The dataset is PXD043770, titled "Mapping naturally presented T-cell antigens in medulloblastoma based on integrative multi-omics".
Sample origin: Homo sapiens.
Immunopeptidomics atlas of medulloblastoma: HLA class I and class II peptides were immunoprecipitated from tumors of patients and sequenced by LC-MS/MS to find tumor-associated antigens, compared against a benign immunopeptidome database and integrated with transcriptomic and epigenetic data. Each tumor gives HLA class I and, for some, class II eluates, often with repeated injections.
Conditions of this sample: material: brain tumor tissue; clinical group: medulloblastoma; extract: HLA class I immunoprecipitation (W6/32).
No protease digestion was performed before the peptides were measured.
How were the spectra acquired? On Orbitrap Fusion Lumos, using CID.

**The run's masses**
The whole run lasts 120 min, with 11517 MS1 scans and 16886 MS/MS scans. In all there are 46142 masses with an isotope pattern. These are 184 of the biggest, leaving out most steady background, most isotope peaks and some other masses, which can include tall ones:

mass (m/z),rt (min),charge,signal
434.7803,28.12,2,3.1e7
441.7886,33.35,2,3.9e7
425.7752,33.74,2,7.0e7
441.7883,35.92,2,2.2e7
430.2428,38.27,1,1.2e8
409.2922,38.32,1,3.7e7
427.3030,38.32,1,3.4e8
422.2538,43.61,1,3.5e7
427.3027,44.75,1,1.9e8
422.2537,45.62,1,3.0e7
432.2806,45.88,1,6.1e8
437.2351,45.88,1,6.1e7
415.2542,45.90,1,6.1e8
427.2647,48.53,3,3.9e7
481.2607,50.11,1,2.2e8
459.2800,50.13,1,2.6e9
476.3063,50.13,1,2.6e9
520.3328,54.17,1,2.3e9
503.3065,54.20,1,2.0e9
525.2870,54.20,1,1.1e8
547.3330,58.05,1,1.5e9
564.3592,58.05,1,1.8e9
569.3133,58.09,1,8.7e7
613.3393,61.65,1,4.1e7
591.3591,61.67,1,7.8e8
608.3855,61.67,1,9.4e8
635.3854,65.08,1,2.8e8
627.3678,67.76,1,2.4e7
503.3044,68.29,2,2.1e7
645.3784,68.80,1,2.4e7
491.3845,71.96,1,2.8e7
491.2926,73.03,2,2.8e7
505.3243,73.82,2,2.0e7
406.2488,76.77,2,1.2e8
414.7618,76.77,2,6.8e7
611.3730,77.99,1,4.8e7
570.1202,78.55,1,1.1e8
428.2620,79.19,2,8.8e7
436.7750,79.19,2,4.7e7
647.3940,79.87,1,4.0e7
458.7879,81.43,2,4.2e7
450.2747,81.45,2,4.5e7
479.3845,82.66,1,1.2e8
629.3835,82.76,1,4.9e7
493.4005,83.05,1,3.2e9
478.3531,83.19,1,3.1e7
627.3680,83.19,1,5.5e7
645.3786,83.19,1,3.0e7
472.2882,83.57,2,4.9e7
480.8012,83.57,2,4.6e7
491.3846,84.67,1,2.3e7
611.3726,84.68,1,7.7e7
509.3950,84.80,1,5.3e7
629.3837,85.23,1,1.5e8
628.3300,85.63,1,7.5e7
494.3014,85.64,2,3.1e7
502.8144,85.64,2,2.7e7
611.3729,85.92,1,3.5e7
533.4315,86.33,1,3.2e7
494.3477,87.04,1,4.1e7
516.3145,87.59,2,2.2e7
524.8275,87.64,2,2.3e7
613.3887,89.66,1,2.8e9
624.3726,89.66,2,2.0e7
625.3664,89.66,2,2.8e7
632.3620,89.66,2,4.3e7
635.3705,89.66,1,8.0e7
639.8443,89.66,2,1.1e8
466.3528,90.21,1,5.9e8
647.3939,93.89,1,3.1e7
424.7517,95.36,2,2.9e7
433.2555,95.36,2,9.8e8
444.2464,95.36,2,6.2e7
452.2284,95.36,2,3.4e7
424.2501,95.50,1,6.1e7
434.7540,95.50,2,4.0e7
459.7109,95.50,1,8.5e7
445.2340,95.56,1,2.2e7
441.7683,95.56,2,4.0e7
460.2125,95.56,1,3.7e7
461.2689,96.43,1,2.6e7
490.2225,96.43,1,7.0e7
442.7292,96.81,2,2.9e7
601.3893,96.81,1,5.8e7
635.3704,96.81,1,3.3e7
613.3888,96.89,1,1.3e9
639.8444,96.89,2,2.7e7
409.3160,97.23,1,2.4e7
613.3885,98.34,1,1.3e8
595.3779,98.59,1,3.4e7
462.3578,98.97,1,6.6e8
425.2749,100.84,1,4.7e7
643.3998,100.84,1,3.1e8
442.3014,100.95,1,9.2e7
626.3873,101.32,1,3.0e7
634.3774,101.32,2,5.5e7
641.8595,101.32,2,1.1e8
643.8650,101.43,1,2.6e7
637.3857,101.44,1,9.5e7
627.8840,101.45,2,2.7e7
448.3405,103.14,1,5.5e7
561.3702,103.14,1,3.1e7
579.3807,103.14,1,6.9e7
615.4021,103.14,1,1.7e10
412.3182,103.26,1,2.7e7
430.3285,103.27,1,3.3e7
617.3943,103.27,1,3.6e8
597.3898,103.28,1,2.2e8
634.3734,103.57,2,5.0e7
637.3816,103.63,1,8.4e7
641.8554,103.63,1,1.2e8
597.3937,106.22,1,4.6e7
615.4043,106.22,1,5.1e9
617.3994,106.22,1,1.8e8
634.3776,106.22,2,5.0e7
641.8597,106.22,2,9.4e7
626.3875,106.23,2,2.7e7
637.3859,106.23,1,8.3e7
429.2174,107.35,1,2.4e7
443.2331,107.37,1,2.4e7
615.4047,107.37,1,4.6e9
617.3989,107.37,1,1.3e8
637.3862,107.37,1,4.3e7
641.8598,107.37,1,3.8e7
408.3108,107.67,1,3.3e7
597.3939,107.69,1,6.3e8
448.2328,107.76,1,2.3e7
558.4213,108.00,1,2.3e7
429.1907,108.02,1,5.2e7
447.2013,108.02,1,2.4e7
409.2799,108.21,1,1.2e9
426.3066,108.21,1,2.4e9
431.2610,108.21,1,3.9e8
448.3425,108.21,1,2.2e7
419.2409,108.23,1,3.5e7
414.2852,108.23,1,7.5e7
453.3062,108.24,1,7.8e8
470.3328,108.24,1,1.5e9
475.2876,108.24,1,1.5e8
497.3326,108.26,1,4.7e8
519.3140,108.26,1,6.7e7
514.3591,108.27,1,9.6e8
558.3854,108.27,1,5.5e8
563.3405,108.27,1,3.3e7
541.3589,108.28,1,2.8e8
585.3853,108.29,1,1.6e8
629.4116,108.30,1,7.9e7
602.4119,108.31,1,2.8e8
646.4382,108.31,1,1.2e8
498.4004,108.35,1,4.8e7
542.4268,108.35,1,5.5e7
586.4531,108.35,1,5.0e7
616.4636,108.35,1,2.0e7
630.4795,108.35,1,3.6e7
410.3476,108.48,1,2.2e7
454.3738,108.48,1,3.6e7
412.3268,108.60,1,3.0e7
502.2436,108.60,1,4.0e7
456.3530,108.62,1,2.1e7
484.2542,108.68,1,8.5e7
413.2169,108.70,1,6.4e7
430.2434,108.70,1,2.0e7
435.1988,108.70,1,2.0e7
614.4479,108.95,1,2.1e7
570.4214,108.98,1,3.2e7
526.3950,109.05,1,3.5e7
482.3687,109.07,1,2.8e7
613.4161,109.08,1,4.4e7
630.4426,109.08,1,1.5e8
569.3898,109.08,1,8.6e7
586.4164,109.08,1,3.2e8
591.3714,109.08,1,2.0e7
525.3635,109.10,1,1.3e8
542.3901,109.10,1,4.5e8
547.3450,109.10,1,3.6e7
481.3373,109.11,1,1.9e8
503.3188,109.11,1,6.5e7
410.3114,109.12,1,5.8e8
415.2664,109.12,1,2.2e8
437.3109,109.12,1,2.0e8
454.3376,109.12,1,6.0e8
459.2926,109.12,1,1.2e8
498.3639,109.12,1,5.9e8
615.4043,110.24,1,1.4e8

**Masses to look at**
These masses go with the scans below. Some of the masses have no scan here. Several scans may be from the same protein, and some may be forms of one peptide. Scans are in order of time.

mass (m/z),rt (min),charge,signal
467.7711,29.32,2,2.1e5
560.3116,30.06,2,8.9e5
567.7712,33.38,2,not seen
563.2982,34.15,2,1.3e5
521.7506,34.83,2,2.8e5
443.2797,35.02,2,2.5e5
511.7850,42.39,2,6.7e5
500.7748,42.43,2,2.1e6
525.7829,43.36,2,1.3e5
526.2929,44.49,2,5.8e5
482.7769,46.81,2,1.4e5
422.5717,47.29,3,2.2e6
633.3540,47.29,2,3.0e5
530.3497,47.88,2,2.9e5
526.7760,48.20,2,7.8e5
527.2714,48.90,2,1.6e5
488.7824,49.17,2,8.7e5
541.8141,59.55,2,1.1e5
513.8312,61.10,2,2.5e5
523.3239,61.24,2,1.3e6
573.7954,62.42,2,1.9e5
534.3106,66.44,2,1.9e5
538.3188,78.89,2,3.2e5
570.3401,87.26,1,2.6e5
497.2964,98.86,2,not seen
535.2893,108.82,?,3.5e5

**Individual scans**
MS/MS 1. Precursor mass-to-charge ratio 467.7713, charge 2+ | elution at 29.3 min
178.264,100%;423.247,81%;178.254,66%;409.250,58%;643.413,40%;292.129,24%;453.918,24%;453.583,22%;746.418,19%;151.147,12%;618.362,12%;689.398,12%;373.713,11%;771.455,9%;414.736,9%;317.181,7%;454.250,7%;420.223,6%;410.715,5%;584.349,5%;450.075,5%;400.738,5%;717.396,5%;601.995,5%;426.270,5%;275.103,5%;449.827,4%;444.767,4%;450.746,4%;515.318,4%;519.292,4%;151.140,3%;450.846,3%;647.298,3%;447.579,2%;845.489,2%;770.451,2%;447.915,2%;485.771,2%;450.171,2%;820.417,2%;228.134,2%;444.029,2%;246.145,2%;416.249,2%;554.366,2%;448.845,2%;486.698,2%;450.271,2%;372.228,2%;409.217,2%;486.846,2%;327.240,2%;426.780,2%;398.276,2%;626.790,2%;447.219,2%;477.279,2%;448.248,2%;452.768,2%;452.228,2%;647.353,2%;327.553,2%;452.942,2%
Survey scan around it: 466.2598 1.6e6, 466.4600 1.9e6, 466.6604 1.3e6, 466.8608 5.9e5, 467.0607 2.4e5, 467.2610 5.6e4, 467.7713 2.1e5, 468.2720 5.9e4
Candidate: YQKVVAGVA 99%
Source protein: Hemoglobin subunit beta (HBB, P68871) (or a close relative)
Labelled peaks: y3 +GVA = 246.145, y4 +A = 317.181, y5 +V = 416.249, y6 +V = 515.318, y7 +K = 643.413, b2 +YQ = 292.129, b3 +K = 420.223, b4 +V = 519.292, b5 +V = 618.362, b6 +A = 689.398, b7 +G = 746.418, b7²⁺ = 373.713, b8 +V = 845.489, b8²⁺ = 423.247, y3-H2O = 228.134, b2-NH3 = 275.103, b8-NH3²⁺ = 414.736, int KVV = 327.240, int KVVA = 398.276

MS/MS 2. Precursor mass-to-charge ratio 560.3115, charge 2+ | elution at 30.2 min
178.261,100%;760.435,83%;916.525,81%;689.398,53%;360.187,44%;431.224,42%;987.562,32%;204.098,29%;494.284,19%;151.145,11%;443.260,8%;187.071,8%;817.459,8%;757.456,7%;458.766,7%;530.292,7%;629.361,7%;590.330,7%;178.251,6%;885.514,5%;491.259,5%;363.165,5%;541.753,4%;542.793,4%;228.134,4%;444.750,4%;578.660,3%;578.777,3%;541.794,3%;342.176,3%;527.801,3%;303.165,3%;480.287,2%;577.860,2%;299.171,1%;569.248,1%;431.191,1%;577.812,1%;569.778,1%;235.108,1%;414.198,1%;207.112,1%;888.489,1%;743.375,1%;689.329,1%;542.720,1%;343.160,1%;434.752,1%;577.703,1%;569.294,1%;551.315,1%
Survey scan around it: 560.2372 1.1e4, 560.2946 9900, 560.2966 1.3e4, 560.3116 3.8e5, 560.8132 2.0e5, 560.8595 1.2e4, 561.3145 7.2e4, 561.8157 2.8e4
Candidate: AYQKVVAGVAN 99%
Source protein: Hemoglobin subunit beta (HBB, P68871) (or a close relative)
Labelled peaks: y2 +AN = 204.098, y3 +V = 303.165, y4 +G = 360.187, y5 +A = 431.224, y6 +V = 530.292, y7 +V = 629.361, y8 +K = 757.456, y9 +Q = 885.514, y9²⁺ = 443.260, b2 +AY = 235.108, b3 +Q = 363.165, b4 +K = 491.259, b5 +V = 590.330, b6 +V = 689.398, b7 +A = 760.435, b8 +G = 817.459, b9 +V = 916.525, b9²⁺ = 458.766, b10 +A = 987.562, b10²⁺ = 494.284, y2-NH3 = 187.071, y4-H2O = 342.176, y4-NH3 = 343.160, y5-NH3 = 414.198, y9-NH3²⁺ = 434.752, a2 = 207.112, int VAG = 228.134, int AGVA = 299.171

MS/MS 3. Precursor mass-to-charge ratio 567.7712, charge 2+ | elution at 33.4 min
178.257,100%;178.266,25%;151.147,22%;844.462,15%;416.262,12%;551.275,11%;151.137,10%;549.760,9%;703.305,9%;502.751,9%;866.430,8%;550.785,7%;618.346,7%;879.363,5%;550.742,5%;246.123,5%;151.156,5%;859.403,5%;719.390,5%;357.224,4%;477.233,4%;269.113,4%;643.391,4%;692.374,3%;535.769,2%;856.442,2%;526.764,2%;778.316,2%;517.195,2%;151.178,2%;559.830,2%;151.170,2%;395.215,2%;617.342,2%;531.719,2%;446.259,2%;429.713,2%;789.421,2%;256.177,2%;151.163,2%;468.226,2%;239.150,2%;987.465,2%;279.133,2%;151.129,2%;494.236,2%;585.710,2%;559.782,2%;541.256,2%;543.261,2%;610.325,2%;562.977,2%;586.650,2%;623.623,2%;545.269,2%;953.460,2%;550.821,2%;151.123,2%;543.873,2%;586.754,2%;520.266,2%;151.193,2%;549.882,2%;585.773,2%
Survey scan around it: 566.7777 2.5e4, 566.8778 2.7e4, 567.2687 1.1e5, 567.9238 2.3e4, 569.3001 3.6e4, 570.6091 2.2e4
Candidate: VRTQM[Oxidation]PHYS 25%
Source protein: Solute carrier family 26 member 6 (SLC26A6, Q9BXS9), if the peptide is right
Labelled peaks: y2 +YS = 269.113, y6 = 778.316, y7 +T = 879.363, b2 +VR = 256.177, b3 +T = 357.224, b7 = 866.430, b2-NH3 = 239.150, p-CH4SO²⁺ = 535.769

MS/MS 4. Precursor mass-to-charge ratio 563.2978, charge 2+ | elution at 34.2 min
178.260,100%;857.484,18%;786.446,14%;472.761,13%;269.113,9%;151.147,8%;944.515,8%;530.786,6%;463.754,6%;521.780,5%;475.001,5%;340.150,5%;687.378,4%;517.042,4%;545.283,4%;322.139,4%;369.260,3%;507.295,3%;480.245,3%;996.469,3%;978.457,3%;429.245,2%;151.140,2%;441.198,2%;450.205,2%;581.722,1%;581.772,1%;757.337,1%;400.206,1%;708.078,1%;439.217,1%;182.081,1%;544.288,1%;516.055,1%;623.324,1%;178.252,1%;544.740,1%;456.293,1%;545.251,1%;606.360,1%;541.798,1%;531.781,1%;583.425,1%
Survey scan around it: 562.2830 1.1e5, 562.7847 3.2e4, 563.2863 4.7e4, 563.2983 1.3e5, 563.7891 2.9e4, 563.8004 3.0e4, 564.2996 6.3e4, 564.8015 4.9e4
Candidate: RVISSGSVASY 99%
Source protein: Basement membrane-specific heparan sulfate proteoglycan core protein (HSPG2, P98160)
Labelled peaks: y1 +Y = 182.081, y2 +S = 269.113, y3 +A = 340.150, y4 +V = 439.217, y8 = 757.337, b3 +RVI = 369.260, b4 +S = 456.293, b7 +SGS = 687.378, b8 +V = 786.446, b9 +A = 857.484, b9²⁺ = 429.245, b10 +S = 944.515, b10²⁺ = 472.761, y3-H2O = 322.139, b10-H2O²⁺ = 463.754

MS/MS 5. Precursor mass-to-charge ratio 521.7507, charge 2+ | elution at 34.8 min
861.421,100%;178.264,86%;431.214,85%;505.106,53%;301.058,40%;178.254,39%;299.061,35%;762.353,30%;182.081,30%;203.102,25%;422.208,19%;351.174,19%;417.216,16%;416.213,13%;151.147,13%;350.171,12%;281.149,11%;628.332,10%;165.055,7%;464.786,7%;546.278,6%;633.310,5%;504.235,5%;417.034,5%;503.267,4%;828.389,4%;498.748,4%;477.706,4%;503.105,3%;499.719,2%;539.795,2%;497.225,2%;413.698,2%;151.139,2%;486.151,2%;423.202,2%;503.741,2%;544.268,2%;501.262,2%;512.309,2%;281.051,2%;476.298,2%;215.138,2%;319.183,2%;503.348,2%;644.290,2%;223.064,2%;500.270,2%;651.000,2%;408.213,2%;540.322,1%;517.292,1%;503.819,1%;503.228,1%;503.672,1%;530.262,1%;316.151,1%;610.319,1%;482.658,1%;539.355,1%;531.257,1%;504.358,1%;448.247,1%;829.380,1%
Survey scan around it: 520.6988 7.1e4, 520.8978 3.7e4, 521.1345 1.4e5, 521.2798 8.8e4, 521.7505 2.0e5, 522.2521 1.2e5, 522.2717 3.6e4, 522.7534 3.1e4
Candidate: GRGQFSEVY 99%
Source protein: Serine/threonine-protein kinase Nek6 (NEK6, Q9HC98) (or a close relative)
Labelled peaks: y1 +Y = 182.081, y2 +V = 281.149, y4 +SE = 497.225, y5 +F = 644.290, y7 +GQ = 829.380, b5 = 546.278, b6 +S = 633.310, b7 +E = 762.353, b8 +V = 861.421, b8²⁺ = 431.214, b8-H2O²⁺ = 422.208, int SEV = 316.151

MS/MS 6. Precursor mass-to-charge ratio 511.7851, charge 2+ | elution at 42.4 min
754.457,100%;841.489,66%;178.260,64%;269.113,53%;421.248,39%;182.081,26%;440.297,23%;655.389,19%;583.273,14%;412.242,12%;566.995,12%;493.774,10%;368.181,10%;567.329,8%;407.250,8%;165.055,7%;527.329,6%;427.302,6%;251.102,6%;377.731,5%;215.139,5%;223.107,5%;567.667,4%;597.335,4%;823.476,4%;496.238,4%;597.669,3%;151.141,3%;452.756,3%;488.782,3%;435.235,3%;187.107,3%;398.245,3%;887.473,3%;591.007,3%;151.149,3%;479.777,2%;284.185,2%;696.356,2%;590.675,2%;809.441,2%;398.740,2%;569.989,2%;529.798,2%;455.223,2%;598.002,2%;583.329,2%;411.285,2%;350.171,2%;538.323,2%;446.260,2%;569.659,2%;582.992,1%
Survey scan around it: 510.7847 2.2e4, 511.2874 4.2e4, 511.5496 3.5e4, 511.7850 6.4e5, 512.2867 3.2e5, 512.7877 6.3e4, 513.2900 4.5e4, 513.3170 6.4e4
Candidate: GRILSQVSY 99%
Source protein: cGMP-inhibited 3',5'-cyclic phosphodiesterase 3A (PDE3A, Q14432)
Labelled peaks: y1 +Y = 182.081, y2 +S = 269.113, y3 +V = 368.181, y4 +Q = 496.238, y5 +S = 583.273, y6 +L = 696.356, y7 +I = 809.441, b4 = 440.297, b5 +S = 527.329, b6 +Q = 655.389, b7 +V = 754.457, b7²⁺ = 377.731, b8 +S = 841.489, b8²⁺ = 421.248, y2-H2O = 251.102, y3-H2O = 350.171, b8-H2O = 823.476, b8-H2O²⁺ = 412.242, int VS = 187.107

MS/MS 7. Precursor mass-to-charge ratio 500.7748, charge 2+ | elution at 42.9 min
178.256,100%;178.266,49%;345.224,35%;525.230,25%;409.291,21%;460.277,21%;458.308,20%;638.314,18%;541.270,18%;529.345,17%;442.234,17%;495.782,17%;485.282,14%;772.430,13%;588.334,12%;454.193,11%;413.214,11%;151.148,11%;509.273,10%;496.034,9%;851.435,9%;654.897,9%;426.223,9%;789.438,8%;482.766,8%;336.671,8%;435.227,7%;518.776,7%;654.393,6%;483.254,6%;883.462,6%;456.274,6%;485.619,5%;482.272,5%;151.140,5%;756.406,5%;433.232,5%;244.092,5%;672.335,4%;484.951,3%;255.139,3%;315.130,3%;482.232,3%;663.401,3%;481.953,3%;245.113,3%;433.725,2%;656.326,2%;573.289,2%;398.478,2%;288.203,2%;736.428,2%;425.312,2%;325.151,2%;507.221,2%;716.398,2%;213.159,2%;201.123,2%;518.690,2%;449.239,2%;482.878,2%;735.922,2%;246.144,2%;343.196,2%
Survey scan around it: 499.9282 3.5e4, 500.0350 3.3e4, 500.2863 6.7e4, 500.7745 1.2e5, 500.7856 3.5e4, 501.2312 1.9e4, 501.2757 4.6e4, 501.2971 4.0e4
Candidate: EVGGEALGRL 90%
Source protein: Hemoglobin subunit beta (HBB, P68871) (or a close relative)
Labelled peaks: y2 +RL = 288.203, y3 +G = 345.224, y4 +L = 458.308, y5 +A = 529.345, y8 +GGE = 772.430, b7 = 656.326, b9²⁺ +GR = 435.227, b4-H2O = 325.151, b5-H2O = 454.193, b6-H2O = 525.230, b7-H2O = 638.314, b9-H2O = 851.435, b9-H2O²⁺ = 426.223, a2 = 201.123, int GGE = 244.092, int GGEA = 315.130

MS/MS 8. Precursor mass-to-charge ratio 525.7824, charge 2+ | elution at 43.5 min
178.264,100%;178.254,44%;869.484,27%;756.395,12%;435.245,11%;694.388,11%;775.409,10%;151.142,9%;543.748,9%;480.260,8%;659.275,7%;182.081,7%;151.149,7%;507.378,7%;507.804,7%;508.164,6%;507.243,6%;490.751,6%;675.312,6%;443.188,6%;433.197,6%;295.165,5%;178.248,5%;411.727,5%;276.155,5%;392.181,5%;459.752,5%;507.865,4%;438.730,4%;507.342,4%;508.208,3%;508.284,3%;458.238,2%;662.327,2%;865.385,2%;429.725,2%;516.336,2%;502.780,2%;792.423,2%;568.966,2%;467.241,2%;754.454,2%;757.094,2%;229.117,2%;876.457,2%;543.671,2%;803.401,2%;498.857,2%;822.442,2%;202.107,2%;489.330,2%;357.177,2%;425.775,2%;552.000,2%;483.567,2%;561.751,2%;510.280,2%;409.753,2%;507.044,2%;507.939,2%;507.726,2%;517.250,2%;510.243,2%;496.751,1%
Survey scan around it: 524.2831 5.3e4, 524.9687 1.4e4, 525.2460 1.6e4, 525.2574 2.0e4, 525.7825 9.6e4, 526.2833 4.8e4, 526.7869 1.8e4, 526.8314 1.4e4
Candidate: DLQGSRVLY 95%
Source protein: LLGL scribble cell polarity complex component 2 (LLGL2, Q6P1M3)
Labelled peaks: y1 +Y = 182.081, y2 +L = 295.165, y6 = 694.388, y7 +Q = 822.442, y7²⁺ = 411.727, b2 +DL = 229.117, b3 +Q = 357.177, b7 = 756.395, b8 +L = 869.484, b8²⁺ = 435.245, y8-NH3²⁺ = 459.752

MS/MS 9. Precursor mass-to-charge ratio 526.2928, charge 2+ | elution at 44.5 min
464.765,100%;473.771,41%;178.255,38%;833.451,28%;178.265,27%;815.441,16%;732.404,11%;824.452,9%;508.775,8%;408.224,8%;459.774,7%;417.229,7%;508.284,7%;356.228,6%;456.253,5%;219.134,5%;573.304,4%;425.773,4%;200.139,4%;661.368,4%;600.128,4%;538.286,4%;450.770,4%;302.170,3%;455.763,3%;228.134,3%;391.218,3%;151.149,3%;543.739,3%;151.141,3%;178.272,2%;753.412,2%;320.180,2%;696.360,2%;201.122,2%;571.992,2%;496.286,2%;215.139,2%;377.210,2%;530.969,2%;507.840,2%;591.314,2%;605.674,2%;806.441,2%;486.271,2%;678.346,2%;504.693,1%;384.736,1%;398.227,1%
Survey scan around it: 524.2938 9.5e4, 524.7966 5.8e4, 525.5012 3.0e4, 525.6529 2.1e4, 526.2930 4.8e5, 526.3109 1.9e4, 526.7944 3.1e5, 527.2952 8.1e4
Candidate: NLKGTFATLS 99%
Source protein: Hemoglobin subunit beta (HBB, P68871) (or a close relative)
Labelled peaks: y2 +LS = 219.134, y3 +T = 320.180, y4 +A = 391.218, y5 +F = 538.286, y7 +GT = 696.360, y8 +K = 824.452, b2 +NL = 228.134, b3 +K = 356.228, b6 +GTF = 661.368, b7 +A = 732.404, b8 +T = 833.451, b8²⁺ = 417.229, b9²⁺ +L = 473.771, y2-H2O = 201.122, y3-H2O = 302.170, y7-H2O = 678.346, y8-H2O = 806.441, b5-H2O = 496.286, b8-H2O = 815.441, b8-H2O²⁺ = 408.224, b9-H2O²⁺ = 464.765, a2 = 200.139, int TL = 215.139

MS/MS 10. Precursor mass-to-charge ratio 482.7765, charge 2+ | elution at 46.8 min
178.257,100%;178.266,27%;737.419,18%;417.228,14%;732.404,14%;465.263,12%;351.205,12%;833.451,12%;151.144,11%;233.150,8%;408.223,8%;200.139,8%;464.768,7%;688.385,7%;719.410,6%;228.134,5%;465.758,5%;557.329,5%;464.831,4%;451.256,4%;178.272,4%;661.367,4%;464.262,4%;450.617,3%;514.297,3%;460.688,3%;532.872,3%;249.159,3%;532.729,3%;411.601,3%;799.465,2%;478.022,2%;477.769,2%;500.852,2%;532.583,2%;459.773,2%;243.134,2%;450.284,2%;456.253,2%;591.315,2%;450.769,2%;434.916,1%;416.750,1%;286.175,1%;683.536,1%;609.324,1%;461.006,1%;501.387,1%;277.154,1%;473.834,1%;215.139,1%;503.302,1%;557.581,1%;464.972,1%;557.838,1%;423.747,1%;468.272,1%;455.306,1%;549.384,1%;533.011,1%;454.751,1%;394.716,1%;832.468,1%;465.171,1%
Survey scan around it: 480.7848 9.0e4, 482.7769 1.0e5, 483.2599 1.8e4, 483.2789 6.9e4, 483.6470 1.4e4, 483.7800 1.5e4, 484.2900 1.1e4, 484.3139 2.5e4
Relative to scan 9, the neutral mass is about 87.03 Da lighter. The peaks in common include scan 9's b2, b6, b7, b8 and b8²⁺. Shifted by that mass: that scan's y3 to 233.150 (y2 here), y5 to 451.256 (y4 here), y7 to 609.324 (y6 here), y8 to 737.419 (y7 here).
Candidate: NLKGTFATL 99%
Source protein: Hemoglobin subunit beta (HBB, P68871) (or a close relative)
Labelled peaks: y2 +TL = 233.150, y4 +FA = 451.256, y6 +GT = 609.324, y7 +K = 737.419, b2 +NL = 228.134, b5 +KGT = 514.297, b6 +F = 661.367, b7 +A = 732.404, b8 +T = 833.451, b8²⁺ = 417.228, y2-H2O = 215.139, y3-H2O = 286.175, y6-H2O = 591.315, y7-H2O = 719.410, y8-H2O²⁺ = 416.750, b8-H2O²⁺ = 408.223, a2 = 200.139

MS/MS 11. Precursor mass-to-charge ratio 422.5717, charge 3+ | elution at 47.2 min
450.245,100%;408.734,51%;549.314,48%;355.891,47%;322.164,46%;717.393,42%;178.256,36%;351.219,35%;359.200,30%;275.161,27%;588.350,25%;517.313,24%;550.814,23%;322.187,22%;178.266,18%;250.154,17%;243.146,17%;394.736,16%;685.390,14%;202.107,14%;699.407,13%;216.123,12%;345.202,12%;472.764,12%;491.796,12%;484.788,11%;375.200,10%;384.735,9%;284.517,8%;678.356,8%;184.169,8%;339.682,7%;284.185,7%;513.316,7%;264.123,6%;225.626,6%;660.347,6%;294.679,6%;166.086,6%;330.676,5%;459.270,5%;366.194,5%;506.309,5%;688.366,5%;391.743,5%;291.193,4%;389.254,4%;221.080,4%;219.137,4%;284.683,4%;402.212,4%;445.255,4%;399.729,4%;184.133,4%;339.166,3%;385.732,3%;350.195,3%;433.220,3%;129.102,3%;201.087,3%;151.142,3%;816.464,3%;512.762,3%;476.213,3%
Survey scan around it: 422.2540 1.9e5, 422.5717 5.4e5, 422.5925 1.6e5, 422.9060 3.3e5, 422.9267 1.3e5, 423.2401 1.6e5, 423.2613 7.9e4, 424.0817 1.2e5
Candidate: KLFGAAEVQRF 99%
Source protein: Spectrin alpha chain, non-erythrocytic 1 (SPTAN1, Q13813)
Labelled peaks: y1 +F = 166.086, y2 +R = 322.187, y3 +Q = 450.245, y3²⁺ = 225.626, y4 +V = 549.314, y4²⁺ = 275.161, y5 +E = 678.356, y5²⁺ = 339.682, y6²⁺ +A = 375.200, y9²⁺ +FGA = 512.762, b3 +KLF = 389.254, b5 +GA = 517.313, b6 +A = 588.350, b6²⁺ = 294.679, b7 +E = 717.393, b7²⁺ = 359.200, b8 +V = 816.464, b8²⁺ = 408.734, b9²⁺ +Q = 472.764, b10²⁺ +R = 550.814, y3-NH3 = 433.220, y5-H2O = 660.347, y5-H2O²⁺ = 330.676, y6-H2O²⁺ = 366.194, b5-H2O²⁺ = 250.154, b7-H2O²⁺ = 350.195, b8-H2O²⁺ = 399.729, int AE = 201.087

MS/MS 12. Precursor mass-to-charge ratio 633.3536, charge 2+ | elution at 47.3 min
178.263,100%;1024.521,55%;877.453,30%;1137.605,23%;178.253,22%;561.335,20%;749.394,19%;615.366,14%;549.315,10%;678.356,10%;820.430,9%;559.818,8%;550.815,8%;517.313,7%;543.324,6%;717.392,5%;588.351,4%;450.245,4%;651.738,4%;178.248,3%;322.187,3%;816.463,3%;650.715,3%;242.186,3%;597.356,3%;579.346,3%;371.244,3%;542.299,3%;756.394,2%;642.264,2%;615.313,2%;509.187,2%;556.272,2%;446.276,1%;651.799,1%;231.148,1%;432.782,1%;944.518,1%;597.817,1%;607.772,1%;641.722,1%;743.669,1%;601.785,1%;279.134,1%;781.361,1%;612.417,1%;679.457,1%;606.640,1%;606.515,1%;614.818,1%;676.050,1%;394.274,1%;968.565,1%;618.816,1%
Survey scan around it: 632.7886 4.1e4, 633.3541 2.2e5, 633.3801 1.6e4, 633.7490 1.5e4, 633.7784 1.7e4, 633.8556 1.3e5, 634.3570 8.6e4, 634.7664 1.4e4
Same neutral mass as scan 11, in a different charge state and at about the same time. Recurring here: that scan's b6, b7, b8, b10²⁺, y2, y3, y4 and y5.
Candidate: KLFGAAEVQRF 99%
Source protein: Spectrin alpha chain, non-erythrocytic 1 (SPTAN1, Q13813)
Labelled peaks: y2 +RF = 322.187, y3 +Q = 450.245, y4 +V = 549.315, y5 +E = 678.356, y6 +A = 749.394, y7 +A = 820.430, y8 +G = 877.453, y9 +F = 1024.521, y10 +L = 1137.605, b2 +KL = 242.186, b4 +FG = 446.276, b5 +A = 517.313, b6 +A = 588.351, b7 +E = 717.392, b8 +V = 816.463, b9 +Q = 944.518, b10²⁺ +R = 550.815, b3-H2O = 371.244, b10-NH3²⁺ = 542.299

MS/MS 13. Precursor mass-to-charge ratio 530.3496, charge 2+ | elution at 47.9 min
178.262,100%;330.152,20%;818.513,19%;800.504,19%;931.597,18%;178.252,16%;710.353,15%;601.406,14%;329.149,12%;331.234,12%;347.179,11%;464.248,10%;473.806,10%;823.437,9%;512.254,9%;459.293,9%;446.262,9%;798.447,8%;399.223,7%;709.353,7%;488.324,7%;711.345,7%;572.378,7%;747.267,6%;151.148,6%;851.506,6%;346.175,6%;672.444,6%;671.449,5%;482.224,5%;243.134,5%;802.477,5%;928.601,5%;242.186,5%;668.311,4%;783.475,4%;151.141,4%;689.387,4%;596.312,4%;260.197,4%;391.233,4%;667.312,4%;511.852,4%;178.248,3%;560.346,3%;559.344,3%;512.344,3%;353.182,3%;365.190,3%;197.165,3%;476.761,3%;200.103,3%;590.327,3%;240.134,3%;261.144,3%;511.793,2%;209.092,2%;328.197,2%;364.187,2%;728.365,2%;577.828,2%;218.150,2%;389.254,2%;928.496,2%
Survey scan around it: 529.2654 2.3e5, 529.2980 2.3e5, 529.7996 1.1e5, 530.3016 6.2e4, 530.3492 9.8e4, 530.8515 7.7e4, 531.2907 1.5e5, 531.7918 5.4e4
Candidate: KLFVIAQKI 99%
Source protein: Probable U3 small nucleolar RNA-associated protein 11 (UTP11, Q9Y3A2)
Labelled peaks: y2 +KI = 260.197, y4 +AQ = 459.293, y5 +I = 572.378, y6 +V = 671.449, y7 +F = 818.513, y8 +L = 931.597, b2 +KL = 242.186, b3 +F = 389.254, b4 +V = 488.324, b5 +I = 601.406, b6 +A = 672.444, b7 +Q = 800.504, b8 +K = 928.601, b7-NH3 = 783.475, int AQK = 328.197

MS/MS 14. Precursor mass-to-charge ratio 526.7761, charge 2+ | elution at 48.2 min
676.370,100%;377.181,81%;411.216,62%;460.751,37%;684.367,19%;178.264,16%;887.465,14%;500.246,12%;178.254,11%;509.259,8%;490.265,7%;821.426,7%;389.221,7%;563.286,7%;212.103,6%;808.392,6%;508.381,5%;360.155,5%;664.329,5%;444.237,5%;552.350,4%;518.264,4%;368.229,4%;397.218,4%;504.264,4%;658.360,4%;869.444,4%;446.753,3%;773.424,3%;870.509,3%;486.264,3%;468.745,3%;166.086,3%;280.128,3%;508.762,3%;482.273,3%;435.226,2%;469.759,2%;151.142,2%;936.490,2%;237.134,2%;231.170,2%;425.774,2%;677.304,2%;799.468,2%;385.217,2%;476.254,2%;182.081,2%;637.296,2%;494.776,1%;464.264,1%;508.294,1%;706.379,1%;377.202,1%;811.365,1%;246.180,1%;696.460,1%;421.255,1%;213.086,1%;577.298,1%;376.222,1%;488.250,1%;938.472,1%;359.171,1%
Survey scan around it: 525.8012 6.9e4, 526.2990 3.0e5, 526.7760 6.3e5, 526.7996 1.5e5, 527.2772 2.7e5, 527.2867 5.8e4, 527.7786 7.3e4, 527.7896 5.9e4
Candidate: KLM[Oxidation]SSLPNF 99%
Source protein: KH domain-containing RNA-binding protein QKI (QKI, Q96PU8)
Labelled peaks: y1 +F = 166.086, y2 +N = 280.128, y3 +P = 377.181, y4 +L = 490.265, y5 +S = 577.298, y6 +S = 664.329, y7 +M[Oxidation] = 811.365, b3 +KLM[Oxidation] = 389.221, b4 +S = 476.254, b5 +S = 563.286, b6 +L = 676.370, b7 +P = 773.424, b8 +N = 887.465, b8²⁺ = 444.237, y3-H2O = 359.171, y3-NH3 = 360.155, b6-H2O = 658.360, p-CH4SO²⁺ = 494.776, p-NH3²⁺ = 518.264, int PN = 212.103

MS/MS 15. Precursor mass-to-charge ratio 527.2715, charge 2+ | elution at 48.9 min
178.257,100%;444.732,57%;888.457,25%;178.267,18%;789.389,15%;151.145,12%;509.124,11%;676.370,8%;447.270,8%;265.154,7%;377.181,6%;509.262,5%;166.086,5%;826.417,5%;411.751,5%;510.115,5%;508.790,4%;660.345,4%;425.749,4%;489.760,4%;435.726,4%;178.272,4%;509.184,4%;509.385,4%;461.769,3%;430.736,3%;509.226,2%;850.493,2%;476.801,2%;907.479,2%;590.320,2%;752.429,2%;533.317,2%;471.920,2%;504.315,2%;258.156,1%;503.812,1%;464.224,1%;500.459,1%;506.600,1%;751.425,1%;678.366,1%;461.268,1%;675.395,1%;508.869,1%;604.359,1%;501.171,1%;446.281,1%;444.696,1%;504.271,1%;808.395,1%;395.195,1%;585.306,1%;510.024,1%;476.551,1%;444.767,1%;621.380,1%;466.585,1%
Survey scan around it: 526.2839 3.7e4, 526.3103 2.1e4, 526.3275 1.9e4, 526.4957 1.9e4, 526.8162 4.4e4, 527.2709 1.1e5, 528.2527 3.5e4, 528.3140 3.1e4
Candidate: GRSYPVEVF 98%
Source protein: ATP-dependent RNA helicase DHX29 (DHX29, Q7Z478)
Labelled peaks: y1 +F = 166.086, y2 +V = 265.154, y5 +PVE = 590.320, b4 = 464.224, b6 +PV = 660.345, b7 +E = 789.389, b7²⁺ = 395.195, b8 +V = 888.457, b8²⁺ = 444.732, y8-H2O²⁺ = 489.760, b8-H2O²⁺ = 435.726

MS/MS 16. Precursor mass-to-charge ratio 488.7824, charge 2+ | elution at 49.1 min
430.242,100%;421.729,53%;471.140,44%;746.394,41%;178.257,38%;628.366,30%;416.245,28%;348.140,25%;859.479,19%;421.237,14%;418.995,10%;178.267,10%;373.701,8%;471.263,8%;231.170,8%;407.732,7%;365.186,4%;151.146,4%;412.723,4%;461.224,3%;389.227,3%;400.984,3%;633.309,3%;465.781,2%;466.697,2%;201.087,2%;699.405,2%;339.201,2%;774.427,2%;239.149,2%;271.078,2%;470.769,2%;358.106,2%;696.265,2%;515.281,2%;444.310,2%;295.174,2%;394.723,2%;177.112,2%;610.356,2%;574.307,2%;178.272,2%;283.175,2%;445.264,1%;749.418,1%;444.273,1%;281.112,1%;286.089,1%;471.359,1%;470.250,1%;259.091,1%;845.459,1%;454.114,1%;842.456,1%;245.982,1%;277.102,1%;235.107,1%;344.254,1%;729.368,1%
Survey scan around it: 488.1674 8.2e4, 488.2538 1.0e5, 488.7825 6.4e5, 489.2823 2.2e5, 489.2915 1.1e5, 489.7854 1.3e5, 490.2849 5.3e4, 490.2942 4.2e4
Candidate: ARFSGNLLV 99%
Source protein: Protein transport protein Sec61 subunit alpha isoform 1 (SEC61A1, P61619)
Labelled peaks: y2 +LV = 231.170, y3 +L = 344.254, y7 = 749.418, b6 = 633.309, b7 +L = 746.394, b7²⁺ = 373.701, b8 +L = 859.479, b8²⁺ = 430.242, b7-NH3 = 729.368, b7-NH3²⁺ = 365.186, b8-NH3 = 842.456, b8-H2O²⁺ = 421.237, b8-NH3²⁺ = 421.729, int FS = 235.107

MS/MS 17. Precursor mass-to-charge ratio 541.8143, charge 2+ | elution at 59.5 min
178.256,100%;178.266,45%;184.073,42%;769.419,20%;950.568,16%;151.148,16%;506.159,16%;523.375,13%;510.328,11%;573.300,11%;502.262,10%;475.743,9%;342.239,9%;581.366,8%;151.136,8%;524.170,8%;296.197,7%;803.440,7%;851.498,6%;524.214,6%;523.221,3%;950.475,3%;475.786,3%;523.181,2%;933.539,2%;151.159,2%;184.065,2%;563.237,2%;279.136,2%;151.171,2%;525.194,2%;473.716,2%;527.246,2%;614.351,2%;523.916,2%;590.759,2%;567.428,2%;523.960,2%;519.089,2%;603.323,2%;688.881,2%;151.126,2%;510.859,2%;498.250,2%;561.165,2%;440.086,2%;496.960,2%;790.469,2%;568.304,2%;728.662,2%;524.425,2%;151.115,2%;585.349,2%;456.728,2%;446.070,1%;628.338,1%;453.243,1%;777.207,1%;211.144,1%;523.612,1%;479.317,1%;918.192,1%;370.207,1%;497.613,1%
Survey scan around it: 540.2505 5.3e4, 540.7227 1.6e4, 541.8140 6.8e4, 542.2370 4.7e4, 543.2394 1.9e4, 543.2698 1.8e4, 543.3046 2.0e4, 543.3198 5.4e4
Candidate: VTLPVAGNVVN 99%
Source protein: Nuclear transcription factor Y subunit alpha (NFYA, P23511)
Labelled peaks: y5 = 502.262, y6 +A = 573.300, y8 +PV = 769.419, b5 = 510.328, b6 +A = 581.366, b9 +GNV = 851.498, b10 +V = 950.568, b3-H2O = 296.197, b10-NH3 = 933.539, int GNVV = 370.207

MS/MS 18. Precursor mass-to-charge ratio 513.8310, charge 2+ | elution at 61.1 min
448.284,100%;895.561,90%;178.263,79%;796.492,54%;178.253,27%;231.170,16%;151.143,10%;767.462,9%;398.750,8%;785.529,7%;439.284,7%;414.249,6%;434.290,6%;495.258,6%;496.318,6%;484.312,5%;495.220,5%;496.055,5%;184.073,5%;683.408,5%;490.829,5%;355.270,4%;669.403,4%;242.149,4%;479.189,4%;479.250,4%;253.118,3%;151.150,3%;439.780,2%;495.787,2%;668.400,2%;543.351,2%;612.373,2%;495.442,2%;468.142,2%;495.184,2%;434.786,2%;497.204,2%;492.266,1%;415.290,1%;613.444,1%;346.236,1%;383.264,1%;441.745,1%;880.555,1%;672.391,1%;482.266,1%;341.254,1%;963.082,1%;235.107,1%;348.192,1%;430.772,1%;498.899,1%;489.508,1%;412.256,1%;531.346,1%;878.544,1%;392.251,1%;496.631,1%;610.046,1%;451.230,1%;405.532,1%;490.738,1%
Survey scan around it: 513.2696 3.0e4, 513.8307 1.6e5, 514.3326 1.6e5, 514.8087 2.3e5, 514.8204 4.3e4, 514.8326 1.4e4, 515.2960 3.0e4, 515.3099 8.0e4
Candidate: KLLEQALVI 99%
Source protein: Chromodomain-helicase-DNA-binding protein 3 (CHD3, Q12873) (or a close relative)
Labelled peaks: y2 +VI = 231.170, y4 +AL = 415.290, y5 +Q = 543.351, y6 +E = 672.391, b3 +KLL = 355.270, b4 +E = 484.312, b5 +Q = 612.373, b6 +A = 683.408, b7 +L = 796.492, b7²⁺ = 398.750, b8 +V = 895.561, b8²⁺ = 448.284, y7-H2O = 767.462, y8-H2O = 880.555, int QALV = 412.256

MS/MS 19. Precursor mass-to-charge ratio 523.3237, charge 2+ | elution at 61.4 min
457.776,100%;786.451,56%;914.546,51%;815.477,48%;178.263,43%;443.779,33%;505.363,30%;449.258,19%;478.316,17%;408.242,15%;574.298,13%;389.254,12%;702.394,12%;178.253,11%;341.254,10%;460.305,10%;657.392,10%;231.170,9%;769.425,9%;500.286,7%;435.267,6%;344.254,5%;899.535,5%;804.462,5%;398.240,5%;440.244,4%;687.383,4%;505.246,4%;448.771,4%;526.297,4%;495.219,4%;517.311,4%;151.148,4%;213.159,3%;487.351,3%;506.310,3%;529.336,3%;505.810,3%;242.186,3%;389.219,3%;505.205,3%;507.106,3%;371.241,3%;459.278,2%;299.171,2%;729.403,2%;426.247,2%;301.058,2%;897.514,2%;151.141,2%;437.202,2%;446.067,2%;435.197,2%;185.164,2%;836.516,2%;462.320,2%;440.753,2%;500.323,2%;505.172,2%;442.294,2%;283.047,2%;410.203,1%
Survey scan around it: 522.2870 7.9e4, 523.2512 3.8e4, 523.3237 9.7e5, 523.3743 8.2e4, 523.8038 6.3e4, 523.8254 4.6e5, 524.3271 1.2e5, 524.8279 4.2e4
Candidate: KLFQGQLVL 99%
Source protein: Ubiquitin carboxyl-terminal hydrolase 1 (USP1, O94782)
Labelled peaks: y2 +VL = 231.170, y3 +L = 344.254, y5 +GQ = 529.336, y6 +Q = 657.392, y7 +F = 804.462, b2 +KL = 242.186, b3 +F = 389.254, b4 +Q = 517.311, b6 +GQ = 702.394, b7 +L = 815.477, b7²⁺ = 408.242, b8 +V = 914.546, b8²⁺ = 457.776, y2-H2O = 213.159, b3-H2O = 371.241, b4-NH3 = 500.286, b8-NH3 = 897.514, b8-H2O²⁺ = 448.771, int GQL = 299.171, int LFQ = 389.219, int GQLV = 398.240

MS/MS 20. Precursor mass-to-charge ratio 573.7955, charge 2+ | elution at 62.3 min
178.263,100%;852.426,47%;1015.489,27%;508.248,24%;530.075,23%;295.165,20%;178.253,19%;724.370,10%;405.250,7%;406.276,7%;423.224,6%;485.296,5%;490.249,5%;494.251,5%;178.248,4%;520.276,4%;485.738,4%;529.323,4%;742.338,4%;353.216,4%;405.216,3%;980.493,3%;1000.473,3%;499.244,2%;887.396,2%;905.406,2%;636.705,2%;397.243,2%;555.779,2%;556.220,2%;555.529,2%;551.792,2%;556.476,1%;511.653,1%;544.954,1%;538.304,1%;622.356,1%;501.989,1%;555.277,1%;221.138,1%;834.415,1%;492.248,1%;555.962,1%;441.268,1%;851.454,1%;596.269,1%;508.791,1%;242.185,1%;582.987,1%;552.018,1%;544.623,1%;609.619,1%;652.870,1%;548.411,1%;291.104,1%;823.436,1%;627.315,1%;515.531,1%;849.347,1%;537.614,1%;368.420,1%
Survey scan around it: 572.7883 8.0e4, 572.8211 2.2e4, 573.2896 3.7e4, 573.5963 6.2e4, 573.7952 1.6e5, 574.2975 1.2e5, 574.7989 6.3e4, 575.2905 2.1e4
Candidate: KLYDGFQYL 99%
Source protein: Phosphatidylinositol 4-kinase beta (PI4KB, Q9UBF8)
Labelled peaks: y2 +YL = 295.165, y3 +Q = 423.224, y5 +GF = 627.315, y6 +D = 742.338, y7 +Y = 905.406, b2 +KL = 242.185, b3 +Y = 405.250, b4 +D = 520.276, b6 +GF = 724.370, b7 +Q = 852.426, b8 +Y = 1015.489, b8²⁺ = 508.248, y3-H2O = 405.216, y7-H2O = 887.396, y8-H2O = 1000.473, b7-H2O = 834.415, b8-H2O²⁺ = 499.244

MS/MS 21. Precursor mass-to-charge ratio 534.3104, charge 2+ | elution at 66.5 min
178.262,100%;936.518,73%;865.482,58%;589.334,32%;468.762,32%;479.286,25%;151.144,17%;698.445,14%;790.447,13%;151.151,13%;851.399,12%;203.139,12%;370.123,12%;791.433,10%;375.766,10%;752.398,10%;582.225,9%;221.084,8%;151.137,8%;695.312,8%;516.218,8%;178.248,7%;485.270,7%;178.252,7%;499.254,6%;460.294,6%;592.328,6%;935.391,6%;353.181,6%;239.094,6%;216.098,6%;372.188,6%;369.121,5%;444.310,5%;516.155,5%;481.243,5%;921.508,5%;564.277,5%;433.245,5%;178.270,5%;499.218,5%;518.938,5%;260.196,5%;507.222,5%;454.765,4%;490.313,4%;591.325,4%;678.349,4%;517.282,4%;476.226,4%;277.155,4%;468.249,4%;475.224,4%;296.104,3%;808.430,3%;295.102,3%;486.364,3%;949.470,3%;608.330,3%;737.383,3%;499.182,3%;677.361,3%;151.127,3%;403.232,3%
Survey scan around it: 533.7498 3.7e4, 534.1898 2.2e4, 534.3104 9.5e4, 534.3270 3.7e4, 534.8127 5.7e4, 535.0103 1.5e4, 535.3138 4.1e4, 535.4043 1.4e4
Candidate: KIFAEYIAI 99%
Source protein: Regulator of G-protein signaling 3 (RGS3, P49796)
Labelled peaks: y2 +AI = 203.139, y4 +YI = 479.286, y5 +E = 608.330, b4 = 460.294, b5 +E = 589.334, b6 +Y = 752.398, b7 +I = 865.482, b7²⁺ = 433.245, b8 +A = 936.518, b8²⁺ = 468.762, y7-H2O = 808.430, y8-H2O = 921.508

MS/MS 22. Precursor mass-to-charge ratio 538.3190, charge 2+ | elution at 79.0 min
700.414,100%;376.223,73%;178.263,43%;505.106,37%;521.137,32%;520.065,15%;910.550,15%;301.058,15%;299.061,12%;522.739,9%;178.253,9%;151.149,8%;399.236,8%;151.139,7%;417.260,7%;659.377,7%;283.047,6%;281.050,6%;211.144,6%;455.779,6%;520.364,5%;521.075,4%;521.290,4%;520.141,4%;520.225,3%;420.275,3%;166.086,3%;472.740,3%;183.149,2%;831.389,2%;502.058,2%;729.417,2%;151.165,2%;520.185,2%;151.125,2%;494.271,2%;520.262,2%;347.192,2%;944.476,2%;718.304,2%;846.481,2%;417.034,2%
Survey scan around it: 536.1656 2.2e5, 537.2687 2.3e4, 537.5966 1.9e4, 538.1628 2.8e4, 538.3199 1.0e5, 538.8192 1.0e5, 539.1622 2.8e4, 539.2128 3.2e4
Candidate: RLFPSVPLF 98%
Source protein: Cytochrome P450 4V2 (CYP4V2, Q6ZWL3)
Labelled peaks: y1 +F = 166.086, y3 +PL = 376.223, y6 +PSV = 659.377, b3 +RLF = 417.260, b6 +PSV = 700.414, b7²⁺ +P = 399.236, b8 +L = 910.550, b8²⁺ = 455.779, int PL-CO = 183.149, int PL = 211.144

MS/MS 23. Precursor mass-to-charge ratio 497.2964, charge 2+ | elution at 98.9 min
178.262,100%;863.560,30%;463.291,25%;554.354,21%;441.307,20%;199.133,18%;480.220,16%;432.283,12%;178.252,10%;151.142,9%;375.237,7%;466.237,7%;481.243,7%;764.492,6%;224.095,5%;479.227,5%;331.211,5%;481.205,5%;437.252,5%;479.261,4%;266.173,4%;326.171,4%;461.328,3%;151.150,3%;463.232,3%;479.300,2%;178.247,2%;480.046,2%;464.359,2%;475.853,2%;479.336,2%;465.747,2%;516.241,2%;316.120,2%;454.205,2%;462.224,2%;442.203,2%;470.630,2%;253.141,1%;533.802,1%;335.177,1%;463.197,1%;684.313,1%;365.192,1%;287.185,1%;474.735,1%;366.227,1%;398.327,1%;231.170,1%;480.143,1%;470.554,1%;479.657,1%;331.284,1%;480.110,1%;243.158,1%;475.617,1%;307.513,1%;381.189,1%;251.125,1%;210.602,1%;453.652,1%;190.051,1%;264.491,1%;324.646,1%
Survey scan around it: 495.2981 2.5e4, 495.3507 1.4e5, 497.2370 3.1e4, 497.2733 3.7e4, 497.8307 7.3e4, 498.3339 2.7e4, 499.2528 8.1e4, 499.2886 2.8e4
Candidate: unknown

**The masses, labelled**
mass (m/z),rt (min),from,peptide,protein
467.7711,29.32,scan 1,YQKVVAGVA,HBB (or a close relative)
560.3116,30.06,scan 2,AYQKVVAGVAN,HBB (or a close relative)
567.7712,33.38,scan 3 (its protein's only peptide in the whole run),VRTQM[Oxidation]PHYS (only a guess),"SLC26A6, if the peptide is right (rests on one peptide)"
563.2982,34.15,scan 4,RVISSGSVASY,HSPG2
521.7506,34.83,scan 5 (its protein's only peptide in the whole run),GRGQFSEVY,NEK6 (or a close relative) (rests on one peptide)
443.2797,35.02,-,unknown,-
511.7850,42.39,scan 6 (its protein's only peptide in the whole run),GRILSQVSY,PDE3A (rests on one peptide)
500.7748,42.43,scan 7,EVGGEALGRL,HBB (or a close relative)
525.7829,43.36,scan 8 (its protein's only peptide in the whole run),DLQGSRVLY,LLGL2 (rests on one peptide)
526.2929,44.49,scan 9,NLKGTFATLS,HBB (or a close relative)
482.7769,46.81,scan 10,NLKGTFATL,HBB (or a close relative)
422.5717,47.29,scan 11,KLFGAAEVQRF,SPTAN1
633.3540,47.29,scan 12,KLFGAAEVQRF,SPTAN1
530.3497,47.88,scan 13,KLFVIAQKI,UTP11
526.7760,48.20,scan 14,KLM[Oxidation]SSLPNF,QKI
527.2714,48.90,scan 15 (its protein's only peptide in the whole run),GRSYPVEVF,DHX29 (rests on one peptide)
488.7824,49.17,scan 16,ARFSGNLLV,SEC61A1
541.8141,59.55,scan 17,VTLPVAGNVVN,NFYA
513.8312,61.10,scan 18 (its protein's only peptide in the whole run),KLLEQALVI,CHD3 (or a close relative) (rests on one peptide)
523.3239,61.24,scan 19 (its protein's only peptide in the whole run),KLFQGQLVL,USP1 (rests on one peptide)
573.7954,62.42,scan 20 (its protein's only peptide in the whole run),KLYDGFQYL,PI4KB (rests on one peptide)
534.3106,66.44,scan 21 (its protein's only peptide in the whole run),KIFAEYIAI,RGS3 (rests on one peptide)
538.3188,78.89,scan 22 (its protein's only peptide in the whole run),RLFPSVPLF,CYP4V2 (rests on one peptide)
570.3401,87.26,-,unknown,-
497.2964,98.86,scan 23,unknown,-
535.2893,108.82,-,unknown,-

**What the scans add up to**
- Scans 1, 2, 7, 9 and 10: 5 peptides of Hemoglobin subunit beta (HBB, P68871). These scans cover residues 23-32, 81-90 and 130-140 of its 147 residues. 2 of the peptides could also come from a close relative.